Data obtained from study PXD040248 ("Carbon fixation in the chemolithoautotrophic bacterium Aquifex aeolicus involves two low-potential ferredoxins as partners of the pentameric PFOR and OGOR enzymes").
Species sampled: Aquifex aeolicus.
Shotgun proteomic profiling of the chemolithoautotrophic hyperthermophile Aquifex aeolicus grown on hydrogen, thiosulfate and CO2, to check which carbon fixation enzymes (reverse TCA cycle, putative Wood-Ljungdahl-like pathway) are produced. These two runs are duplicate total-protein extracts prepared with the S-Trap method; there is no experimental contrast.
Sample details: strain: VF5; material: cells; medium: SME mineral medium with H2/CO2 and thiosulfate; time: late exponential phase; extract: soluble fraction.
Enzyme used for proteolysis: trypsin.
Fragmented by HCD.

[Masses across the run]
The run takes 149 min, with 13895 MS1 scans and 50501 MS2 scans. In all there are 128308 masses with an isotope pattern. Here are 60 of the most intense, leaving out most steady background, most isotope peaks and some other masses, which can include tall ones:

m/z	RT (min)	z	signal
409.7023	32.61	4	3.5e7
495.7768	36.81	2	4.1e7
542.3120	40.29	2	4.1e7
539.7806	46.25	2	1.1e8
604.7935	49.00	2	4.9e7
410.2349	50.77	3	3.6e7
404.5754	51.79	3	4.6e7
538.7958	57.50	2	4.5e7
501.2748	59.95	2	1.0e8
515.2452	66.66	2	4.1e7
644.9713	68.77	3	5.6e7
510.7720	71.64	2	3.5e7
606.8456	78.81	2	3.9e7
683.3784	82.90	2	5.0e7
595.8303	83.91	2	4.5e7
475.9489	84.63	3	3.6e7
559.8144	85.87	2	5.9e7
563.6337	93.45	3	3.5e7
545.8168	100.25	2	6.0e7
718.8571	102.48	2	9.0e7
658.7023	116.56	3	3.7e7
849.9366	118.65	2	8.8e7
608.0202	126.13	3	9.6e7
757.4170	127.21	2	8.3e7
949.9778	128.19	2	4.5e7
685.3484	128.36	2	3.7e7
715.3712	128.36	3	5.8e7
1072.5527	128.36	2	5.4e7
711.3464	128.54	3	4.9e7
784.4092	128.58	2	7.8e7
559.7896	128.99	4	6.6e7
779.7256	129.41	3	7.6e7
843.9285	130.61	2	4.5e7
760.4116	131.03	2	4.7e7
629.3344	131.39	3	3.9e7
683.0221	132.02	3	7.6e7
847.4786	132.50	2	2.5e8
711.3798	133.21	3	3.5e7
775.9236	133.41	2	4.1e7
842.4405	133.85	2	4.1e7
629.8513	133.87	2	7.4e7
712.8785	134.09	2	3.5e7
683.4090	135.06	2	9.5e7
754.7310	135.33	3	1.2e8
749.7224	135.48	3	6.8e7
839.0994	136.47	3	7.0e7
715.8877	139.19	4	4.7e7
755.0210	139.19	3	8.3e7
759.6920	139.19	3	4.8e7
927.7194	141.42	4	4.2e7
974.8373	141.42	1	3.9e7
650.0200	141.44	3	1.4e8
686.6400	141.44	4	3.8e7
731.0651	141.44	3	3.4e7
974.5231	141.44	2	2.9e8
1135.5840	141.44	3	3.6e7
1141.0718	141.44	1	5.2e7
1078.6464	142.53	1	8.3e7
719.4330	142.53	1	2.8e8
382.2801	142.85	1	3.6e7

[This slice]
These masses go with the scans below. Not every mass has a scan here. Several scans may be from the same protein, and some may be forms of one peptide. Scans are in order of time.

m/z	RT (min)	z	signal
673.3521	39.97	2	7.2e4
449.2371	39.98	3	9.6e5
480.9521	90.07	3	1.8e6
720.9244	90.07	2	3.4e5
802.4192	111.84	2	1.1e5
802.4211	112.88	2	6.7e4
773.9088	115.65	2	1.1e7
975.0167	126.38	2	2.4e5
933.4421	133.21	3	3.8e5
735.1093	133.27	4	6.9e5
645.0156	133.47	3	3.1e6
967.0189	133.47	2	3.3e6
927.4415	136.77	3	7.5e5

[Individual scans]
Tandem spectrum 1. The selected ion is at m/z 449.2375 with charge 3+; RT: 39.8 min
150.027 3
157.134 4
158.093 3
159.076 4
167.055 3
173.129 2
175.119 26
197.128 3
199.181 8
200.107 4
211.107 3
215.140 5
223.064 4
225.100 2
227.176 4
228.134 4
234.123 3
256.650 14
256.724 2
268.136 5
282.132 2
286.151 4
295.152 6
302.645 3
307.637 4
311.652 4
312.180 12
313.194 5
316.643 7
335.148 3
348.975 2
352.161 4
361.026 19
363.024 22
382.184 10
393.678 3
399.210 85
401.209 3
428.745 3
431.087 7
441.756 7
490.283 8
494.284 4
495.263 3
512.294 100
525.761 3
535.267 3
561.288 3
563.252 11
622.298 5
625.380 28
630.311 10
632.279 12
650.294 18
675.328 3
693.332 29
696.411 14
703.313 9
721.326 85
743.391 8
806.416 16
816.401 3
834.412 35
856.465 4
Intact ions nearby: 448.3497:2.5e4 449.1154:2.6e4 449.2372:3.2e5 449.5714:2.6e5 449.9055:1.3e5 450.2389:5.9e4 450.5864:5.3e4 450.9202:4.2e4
What each peak is:
mz,ion
512.29,y4
399.21,y3
721.33,b6
834.41,b7
693.33,a6
625.38,y5
175.12,y1
650.29,b5
806.42,a7
696.41,y6
256.65,y4++
632.28,b5-H2O
312.18,y2
563.25,b4
382.18,b3-H2O
703.31,b6-H2O
199.18,int(II-CO)
316.64,b5-H2O++
295.15,y2-NH3
313.19,y5++
622.30,a5
268.14,b2-H2O
227.18,int(II)
200.11,y3++
159.08,int(SA)
494.28,y4-H2O
352.16,b6-H2O++
286.15,b2
816.40,b7-H2O
158.09,y1-NH3
495.26,y4-NH3
225.10,int(SH)
282.13,b4++
Peptide matches:
1. ERNYSAIISHR (99%)
Protein: Enolase (eno, O66778)

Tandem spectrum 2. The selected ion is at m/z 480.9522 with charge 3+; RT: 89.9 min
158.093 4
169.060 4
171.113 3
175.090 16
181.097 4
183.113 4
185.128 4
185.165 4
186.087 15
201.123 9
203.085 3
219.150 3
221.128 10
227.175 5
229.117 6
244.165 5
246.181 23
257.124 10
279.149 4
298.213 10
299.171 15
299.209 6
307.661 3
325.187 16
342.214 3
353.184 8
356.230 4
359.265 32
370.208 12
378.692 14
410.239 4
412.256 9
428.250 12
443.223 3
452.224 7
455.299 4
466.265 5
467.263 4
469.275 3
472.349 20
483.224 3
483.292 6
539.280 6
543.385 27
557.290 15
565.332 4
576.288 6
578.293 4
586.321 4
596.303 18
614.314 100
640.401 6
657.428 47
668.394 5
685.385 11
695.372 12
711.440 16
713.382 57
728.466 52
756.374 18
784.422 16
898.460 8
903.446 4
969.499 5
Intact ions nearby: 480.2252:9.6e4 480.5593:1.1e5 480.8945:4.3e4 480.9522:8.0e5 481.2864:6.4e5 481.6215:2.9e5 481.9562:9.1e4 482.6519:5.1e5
What each peak is:
mz,ion
614.31,b6
713.38,b7
728.47,y7
657.43,y6
359.27,y3
543.39,y5
246.18,y2
472.35,y4
596.30,b6-H2O
784.42,b8
711.44,y7-NH3
186.09,int(AN)
557.29,b5
299.17,int(NAI)
695.37,b7-H2O
370.21,int(ANAI)
428.25,b4
685.39,a7
257.12,int(ANA)
298.21,int(AIL)
412.26,int(NAIL)
898.46,b9
539.28,b5-H2O
299.21,b3
640.40,y6-NH3
969.50,b10
227.18,int(IL)
158.09,int(AN-CO)
586.32,a6
279.15,b5++
410.24,b4-H2O
185.13,int(AI)
307.66,b6++
171.11,int(GI)
Peptide matches:
1. KGIEEGVANAILVK (99%)
Protein: Enolase (eno, O66778)

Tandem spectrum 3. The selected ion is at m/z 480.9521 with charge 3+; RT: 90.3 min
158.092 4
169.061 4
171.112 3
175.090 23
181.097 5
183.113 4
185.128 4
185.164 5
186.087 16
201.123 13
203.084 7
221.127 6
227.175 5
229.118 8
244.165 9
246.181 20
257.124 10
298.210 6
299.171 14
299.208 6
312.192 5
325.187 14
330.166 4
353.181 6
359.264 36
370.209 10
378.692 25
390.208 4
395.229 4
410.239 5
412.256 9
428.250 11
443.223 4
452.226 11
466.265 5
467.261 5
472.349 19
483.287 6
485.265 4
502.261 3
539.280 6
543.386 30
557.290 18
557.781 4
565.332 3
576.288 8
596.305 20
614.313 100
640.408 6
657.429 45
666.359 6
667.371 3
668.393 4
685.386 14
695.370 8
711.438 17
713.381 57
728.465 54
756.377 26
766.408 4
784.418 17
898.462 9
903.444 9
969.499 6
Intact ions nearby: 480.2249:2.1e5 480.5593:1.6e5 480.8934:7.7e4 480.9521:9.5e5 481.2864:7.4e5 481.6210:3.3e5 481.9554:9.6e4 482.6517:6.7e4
Same precursor as scan 2 and at about the same time. Shared peaks include that scan's b9, b10, y2, y3, y4, y5, y6 and y7.
What each peak is:
mz,ion
614.31,b6
713.38,b7
728.47,y7
657.43,y6
359.26,y3
543.39,y5
596.31,b6-H2O
246.18,y2
472.35,y4
557.29,b5
784.42,b8
711.44,y7-NH3
186.09,int(AN)
299.17,int(NAI)
685.39,a7
428.25,b4
370.21,int(ANAI)
257.12,int(ANA)
898.46,b9
412.26,int(NAIL)
695.37,b7-H2O
969.50,b10
298.21,int(AIL)
539.28,b5-H2O
640.41,y6-NH3
299.21,b3
410.24,b4-H2O
227.18,int(IL)
766.41,b8-H2O
158.09,int(AN-CO)
185.13,int(AI)
171.11,int(GI)
Peptide matches:
1. KGIEEGVANAILVK (99%)
Protein: Enolase (eno, O66778)

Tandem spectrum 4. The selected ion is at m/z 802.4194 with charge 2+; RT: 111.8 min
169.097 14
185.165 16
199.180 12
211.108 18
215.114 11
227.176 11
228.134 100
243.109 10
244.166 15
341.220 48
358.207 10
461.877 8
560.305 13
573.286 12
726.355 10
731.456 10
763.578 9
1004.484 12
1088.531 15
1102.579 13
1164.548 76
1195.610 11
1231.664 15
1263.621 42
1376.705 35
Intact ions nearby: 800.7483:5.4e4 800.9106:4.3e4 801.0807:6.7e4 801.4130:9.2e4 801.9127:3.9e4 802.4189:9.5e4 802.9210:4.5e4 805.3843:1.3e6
What each peak is:
mz,ion
228.13,b2
1164.55,y10
341.22,b3
1263.62,y11
1376.71,y12
211.11,b2-NH3
244.17,y2
560.31,y5
358.21,y3
Peptide matches:
1. VQLVGD(+57.02)DLFTTNPK (20%)
2. VQLVGDD(+57.02)LFTTNPK (20%)
3. other (60%)
The fragments leave the site open.
Protein: Enolase (eno, O66778), if the peptide is right

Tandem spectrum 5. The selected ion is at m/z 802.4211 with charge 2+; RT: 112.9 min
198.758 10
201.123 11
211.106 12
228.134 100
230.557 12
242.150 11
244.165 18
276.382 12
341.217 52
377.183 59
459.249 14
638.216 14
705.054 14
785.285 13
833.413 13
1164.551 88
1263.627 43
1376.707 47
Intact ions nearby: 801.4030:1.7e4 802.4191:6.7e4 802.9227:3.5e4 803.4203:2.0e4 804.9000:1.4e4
What each peak is:
mz,ion
228.13,b2
1164.55,y10
341.22,b3
1376.71,y12
1263.63,y11
244.17,y2
459.25,y4
211.11,b2-NH3
242.15,int(QL)
Peptide matches:
1. VQLVGD(+57.02)DLFTTNPK (20%)
2. VQLVGDD(+57.02)LFTTNPK (20%)
3. other (60%)
The fragments leave the site open.
Protein: Enolase (eno, O66778), if the peptide is right

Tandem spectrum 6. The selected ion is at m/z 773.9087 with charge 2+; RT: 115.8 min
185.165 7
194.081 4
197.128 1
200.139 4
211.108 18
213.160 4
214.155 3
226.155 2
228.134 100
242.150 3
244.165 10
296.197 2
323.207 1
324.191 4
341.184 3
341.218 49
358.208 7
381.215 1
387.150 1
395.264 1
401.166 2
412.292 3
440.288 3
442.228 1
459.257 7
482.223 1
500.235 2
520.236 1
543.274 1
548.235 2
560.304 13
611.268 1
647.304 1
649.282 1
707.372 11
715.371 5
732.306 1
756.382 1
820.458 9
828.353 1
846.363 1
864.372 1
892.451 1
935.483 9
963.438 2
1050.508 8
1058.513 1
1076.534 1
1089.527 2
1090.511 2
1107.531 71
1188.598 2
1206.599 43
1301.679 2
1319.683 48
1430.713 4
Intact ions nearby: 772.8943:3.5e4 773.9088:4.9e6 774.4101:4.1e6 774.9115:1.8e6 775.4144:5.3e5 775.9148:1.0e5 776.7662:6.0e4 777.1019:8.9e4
What each peak is:
mz,ion
228.13,b2
1107.53,y10
341.22,b3
1319.68,y12
1206.60,y11
211.11,b2-NH3
560.30,y5
707.37,y6
244.17,y2
935.48,y8
820.46,y7
1050.51,y9
185.17,int(LV-CO)
358.21,y3
459.26,y4
715.37,y13-H2O++
213.16,int(LV)
324.19,b3-NH3
200.14,a2
1430.71,y13-NH3
242.15,int(QL)
440.29,b4
412.29,a4
214.16,int(QL-CO)
341.18,y3-NH3
1089.53,y10-H2O
1301.68,y12-H2O
1188.60,y11-H2O
226.16,y2-H2O
401.17,int(GDDL)
1090.51,y10-NH3
442.23,y4-NH3
543.27,y5-NH3
387.15,int(VGDD)
323.21,b3-H2O
Peptide matches:
1. VQLVGDDLFTTNPK (99%)
Protein: Enolase (eno, O66778)

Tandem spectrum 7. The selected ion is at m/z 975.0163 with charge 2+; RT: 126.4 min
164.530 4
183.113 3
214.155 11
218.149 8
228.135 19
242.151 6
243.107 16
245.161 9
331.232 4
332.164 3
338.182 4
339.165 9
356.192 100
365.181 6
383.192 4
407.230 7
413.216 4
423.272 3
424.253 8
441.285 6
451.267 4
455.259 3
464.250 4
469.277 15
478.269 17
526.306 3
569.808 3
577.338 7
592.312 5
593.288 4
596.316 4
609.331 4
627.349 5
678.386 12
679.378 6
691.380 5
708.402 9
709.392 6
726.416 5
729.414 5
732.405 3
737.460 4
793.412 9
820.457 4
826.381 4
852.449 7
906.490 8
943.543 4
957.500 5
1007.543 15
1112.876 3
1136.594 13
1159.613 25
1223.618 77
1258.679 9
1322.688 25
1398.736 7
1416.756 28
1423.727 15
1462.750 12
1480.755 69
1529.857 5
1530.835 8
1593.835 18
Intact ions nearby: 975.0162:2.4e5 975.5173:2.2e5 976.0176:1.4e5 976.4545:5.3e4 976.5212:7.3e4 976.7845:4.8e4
What each peak is:
mz,ion
356.19,b3
1223.62,y11
1480.76,y14
1416.76,y14-CH4SO
1322.69,y12
1159.61,y11-CH4SO
228.14,b2
1593.84,y15
478.27,y4
243.11,int(NQ)
1423.73,y13
1007.54,y9
469.28,b4
1136.59,y10
1462.75,y14-H2O
678.39,y6
214.16,int(QI-CO)
339.17,b3-NH3
793.41,y7
708.40,b7-H2O
218.15,y2
906.49,y8
577.34,y5
852.45,y16-H2O++
441.29,a4
242.15,int(QI)
709.39,b7-NH3
726.42,b7
729.41,y7-CH4SO
627.35,b6
338.18,b3-H2O
413.22,int(NQIG)
331.23,y3
943.54,y9-CH4SO
451.27,b4-H2O
609.33,b6-H2O
332.16,int(M(+15.99)LA)
Peptide matches:
1. LNQIGTVSETLDTVM(+15.99)LAK (99%)
Protein: Enolase (eno, O66778)

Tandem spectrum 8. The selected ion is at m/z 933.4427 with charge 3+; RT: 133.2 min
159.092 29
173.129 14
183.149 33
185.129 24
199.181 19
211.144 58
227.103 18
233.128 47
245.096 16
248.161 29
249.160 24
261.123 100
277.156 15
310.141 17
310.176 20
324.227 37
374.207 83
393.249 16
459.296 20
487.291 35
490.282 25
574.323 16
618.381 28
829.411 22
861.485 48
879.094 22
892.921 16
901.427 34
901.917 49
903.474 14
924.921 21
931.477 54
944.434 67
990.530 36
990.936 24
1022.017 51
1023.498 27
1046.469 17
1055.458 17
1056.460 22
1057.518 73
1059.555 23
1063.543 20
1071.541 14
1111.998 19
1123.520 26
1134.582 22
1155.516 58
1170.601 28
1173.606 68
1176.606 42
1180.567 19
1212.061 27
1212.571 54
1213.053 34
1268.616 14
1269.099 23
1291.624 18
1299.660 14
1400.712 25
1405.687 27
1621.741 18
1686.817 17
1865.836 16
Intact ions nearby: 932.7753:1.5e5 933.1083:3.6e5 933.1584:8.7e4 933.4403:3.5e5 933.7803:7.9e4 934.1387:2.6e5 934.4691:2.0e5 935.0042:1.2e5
What each peak is:
mz,ion
261.12,b2
374.21,b3
1155.52,y19++
211.14,int(PI)
1212.57,y20++ iso1
931.48,b8
861.49,y7
233.13,a2
1176.61,y9
324.23,int(PII)
990.53,y8
487.29,b4
183.15,int(PI-CO)
159.09,imm W
248.16,y2
618.38,y5
1212.06,y20++
1405.69,y11
1123.52,y19-CH4SO++
490.28,y4
990.94,y16++
459.30,a4
1112.00,y18++
1621.74,y13
1291.62,y10
1055.46,y17++
574.32,b5
1865.84,y15
245.10,int(PM(+15.99))
Peptide matches:
1. YPIISIEDPM(+15.99)SENDWEGWKEITK at M+2 (99%)
Protein: Enolase (eno, O66778)

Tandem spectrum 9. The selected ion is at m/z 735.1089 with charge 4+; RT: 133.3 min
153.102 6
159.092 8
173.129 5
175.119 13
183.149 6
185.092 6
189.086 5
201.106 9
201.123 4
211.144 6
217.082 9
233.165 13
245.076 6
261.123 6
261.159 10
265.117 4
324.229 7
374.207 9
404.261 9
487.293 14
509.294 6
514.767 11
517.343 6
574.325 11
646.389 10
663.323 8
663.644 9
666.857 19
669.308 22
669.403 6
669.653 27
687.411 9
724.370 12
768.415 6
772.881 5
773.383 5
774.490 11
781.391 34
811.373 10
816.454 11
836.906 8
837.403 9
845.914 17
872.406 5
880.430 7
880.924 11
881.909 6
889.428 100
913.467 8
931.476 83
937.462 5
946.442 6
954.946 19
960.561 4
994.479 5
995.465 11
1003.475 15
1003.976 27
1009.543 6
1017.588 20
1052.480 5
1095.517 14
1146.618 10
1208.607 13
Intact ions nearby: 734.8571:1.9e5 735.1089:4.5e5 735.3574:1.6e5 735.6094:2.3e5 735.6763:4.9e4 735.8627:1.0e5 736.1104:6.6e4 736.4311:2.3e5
What each peak is:
mz,ion
889.43,y14++
931.48,b8
781.39,y12++
1003.98,y16++ iso1
1017.59,y8
666.86,y10++
954.95,y15++
845.91,y13++
1003.48,y16++
487.29,b4
175.12,y1
724.37,y11++
774.49,y6
574.33,b5
816.45,b7
880.92,y14-NH3++
1146.62,y9
646.39,y5
217.08,int(SE)
404.26,y3
837.40,y13-NH3++
374.21,b3
687.41,b6
913.47,b8-H2O
836.91,y13-H2O++
159.09,imm W
324.23,int(PII)
880.43,y14-H2O++
669.40,b6-H2O
245.08,int(ED)
946.44,y15-NH3++
261.12,b2
211.14,int(PI)
517.34,y4
183.15,int(PI-CO)
509.29,y8++
773.38,y12-NH3++ iso1
994.48,y16-H2O++
189.09,int(SE-CO)
1052.48,y17-NH3++
772.88,y12-NH3++
173.13,int(IS-CO)
201.12,int(IS)
960.56,y7
Peptide matches:
1. YPIISIEDPMSENDWEGWKEITKR at M+1 (95%)
Protein: Enolase (eno, O66778)

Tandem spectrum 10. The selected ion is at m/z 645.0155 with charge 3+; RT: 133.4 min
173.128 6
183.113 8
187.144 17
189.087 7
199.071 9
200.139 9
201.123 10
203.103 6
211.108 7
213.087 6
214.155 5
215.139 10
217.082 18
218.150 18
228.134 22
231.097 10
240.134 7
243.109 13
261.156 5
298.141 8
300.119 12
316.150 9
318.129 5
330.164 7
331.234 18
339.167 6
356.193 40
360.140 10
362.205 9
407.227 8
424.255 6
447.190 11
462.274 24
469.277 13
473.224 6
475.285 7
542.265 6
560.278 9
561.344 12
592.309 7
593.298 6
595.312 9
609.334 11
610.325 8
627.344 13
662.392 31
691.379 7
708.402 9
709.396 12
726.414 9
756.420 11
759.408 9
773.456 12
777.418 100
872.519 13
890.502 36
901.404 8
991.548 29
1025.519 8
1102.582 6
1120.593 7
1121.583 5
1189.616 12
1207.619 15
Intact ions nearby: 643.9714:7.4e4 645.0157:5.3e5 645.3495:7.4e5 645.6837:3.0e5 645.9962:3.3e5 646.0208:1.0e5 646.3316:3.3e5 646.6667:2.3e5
Compared with scan 7, this peptide measures about 15.99 Da lighter. The peaks in common include that scan's b2, b3, b4, b6, b7, y2 and y3. Moved by the same mass: scan 7's y4 to 462.27, y5 to 561.34, y6 to 662.39, y7 to 777.42, y8 to 890.50.
What each peak is:
mz,ion
777.42,y7
356.19,b3
890.50,y8
662.39,y6
991.55,y9
462.27,y4
228.13,b2
218.15,y2
331.23,y3
217.08,int(SE)
187.14,int(TL-CO)
1207.62,y11
469.28,b4
243.11,int(NQ)
627.34,b6
561.34,y5
1189.62,y11-H2O
300.12,int(SET-H2O)
447.19,int(DTVM)
609.33,b6-H2O
215.14,int(TL)
201.12,y2-NH3
199.07,int(SE-H2O)
316.15,int(VSE)
595.31,y11-H2O++
708.40,b7-H2O
759.41,y7-H2O
200.14,a2
726.41,b7
298.14,int(VSE-H2O)
1025.52,b10-H2O
610.33,b6-NH3
189.09,int(SE-CO)
1120.59,y10
330.16,int(TLD)
211.11,b2-NH3
1102.58,y10-H2O
339.17,b3-NH3
318.13,int(SET)
Peptide matches:
1. LNQIGTVSETLDTVMLAK (99%)
Protein: Enolase (eno, O66778)
Likely also present: TEEIWNQYVQGIITNK, 3+, precursor 646.00. Ions: b2 231.10, y2 261.16, b3 360.14, y3 362.21, b4 473.22, y4 475.29, y7 773.46, y8 872.52, b7 901.40

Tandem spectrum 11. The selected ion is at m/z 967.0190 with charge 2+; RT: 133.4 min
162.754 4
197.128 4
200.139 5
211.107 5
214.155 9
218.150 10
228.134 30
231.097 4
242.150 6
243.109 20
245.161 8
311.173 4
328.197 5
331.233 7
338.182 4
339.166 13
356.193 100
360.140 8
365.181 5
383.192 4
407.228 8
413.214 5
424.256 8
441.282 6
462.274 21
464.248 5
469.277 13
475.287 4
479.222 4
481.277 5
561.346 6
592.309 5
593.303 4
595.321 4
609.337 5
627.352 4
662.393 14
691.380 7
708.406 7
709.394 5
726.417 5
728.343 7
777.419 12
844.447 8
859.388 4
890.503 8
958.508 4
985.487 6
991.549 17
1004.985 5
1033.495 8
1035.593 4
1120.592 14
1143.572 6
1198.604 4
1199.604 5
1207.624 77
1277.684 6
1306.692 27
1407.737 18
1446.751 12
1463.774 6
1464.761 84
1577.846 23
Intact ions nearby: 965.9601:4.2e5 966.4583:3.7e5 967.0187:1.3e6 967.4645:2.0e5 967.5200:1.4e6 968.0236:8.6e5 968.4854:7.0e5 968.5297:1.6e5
The same neutral mass as scan 10, in a different charge state and at about the same time. The peaks in common include that scan's y4, y5, y6, y7, y8, y9, y10 and y11.
What each peak is:
mz,ion
356.19,b3
1464.76,y14
1207.62,y11
228.13,b2
1306.69,y12
1577.85,y15
462.27,y4
243.11,int(NQ)
1407.74,y13
991.55,y9
1120.59,y10
662.39,y6
469.28,b4
339.17,b3-NH3
1446.75,y14-H2O
777.42,y7
218.15,y2
214.16,int(QI-CO)
844.45,y16-H2O++
890.50,y8
331.23,y3
708.41,b7-H2O
242.15,int(QI)
561.35,y5
441.28,a4
709.39,b7-NH3
328.20,a3
211.11,b2-NH3
726.42,b7
609.34,b6-H2O
413.21,int(NQIG)
200.14,a2
338.18,b3-H2O
231.10,int(ET)
627.35,b6
958.51,precursor-NH3++
Peptide matches:
1. LNQIGTVSETLDTVMLAK (99%)
Protein: Enolase (eno, O66778)

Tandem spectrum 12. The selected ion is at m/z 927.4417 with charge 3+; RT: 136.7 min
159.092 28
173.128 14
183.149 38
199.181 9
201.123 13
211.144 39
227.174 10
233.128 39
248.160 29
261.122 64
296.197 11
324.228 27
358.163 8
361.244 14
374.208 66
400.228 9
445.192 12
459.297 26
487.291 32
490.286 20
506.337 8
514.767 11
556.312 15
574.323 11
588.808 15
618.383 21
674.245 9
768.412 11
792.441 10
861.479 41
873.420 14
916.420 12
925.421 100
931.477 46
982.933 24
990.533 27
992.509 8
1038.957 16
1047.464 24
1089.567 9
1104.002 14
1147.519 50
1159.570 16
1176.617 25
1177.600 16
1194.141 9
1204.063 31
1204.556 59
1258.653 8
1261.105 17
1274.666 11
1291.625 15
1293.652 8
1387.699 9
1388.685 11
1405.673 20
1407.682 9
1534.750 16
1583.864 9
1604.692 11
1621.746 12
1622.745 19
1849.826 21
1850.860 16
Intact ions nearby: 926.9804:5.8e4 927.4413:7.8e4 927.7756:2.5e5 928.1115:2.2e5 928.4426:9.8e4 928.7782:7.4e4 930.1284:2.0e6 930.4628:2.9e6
What each peak is:
mz,ion
925.42,y15++
374.21,b3
261.12,b2
1204.56,y20++ iso1
1147.52,y19++
931.48,b8
861.48,y7
211.14,int(PI)
233.13,a2
183.15,int(PI-CO)
487.29,b4
1204.06,y20++
248.16,y2
159.09,imm W
990.53,y8
324.23,int(PII)
459.30,a4
1047.46,y17++
982.93,y16++
618.38,y5
1849.83,y15
1405.67,y11
490.29,y4
1622.75,y13 iso1
1159.57,b10
1038.96,y17-NH3++
1291.63,y10
588.81,y9++
556.31,b5-H2O
361.24,y3
1104.00,y18++
173.13,int(IS-CO)
201.12,int(IS)
445.19,int(SIED)
916.42,y15-H2O++
1621.75,y13
574.32,b5
227.17,int(II)
674.25,int(PMSEND)
199.18,int(II-CO)
358.16,int(IED)
Peptide matches:
1. YPIISIEDPMSENDWEGWKEITK (99%)
Protein: Enolase (eno, O66778)

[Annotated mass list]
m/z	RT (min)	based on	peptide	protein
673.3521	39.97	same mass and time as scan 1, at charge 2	ERNYSAIISHR	eno
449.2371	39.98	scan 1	ERNYSAIISHR	eno
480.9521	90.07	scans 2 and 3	KGIEEGVANAILVK	eno
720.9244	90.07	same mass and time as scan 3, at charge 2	KGIEEGVANAILVK	eno
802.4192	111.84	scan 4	VQLVGD(+57.02)DLFTTNPK (only a guess)	eno, if the peptide is right
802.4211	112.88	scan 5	VQLVGD(+57.02)DLFTTNPK (only a guess)	eno, if the peptide is right
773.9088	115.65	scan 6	VQLVGDDLFTTNPK	eno
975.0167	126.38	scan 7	LNQIGTVSETLDTVM(+15.99)LAK	eno
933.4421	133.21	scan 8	YPIISIEDPM(+15.99)SENDWEGWKEITK at M+2	eno
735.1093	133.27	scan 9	YPIISIEDPMSENDWEGWKEITKR at M+1	eno
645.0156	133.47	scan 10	LNQIGTVSETLDTVMLAK	eno
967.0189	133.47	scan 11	LNQIGTVSETLDTVMLAK	eno
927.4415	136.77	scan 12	YPIISIEDPMSENDWEGWKEITK	eno

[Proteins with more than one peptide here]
- Scans 1, 2, 3, 6, 7, 8, 9, 10, 11 and 12: 6 peptides of Enolase (eno, O66778). These scans cover residues 277-300, 305-318 and 322-364 of its 426 residues. Scans 4 and 5 may belong here too.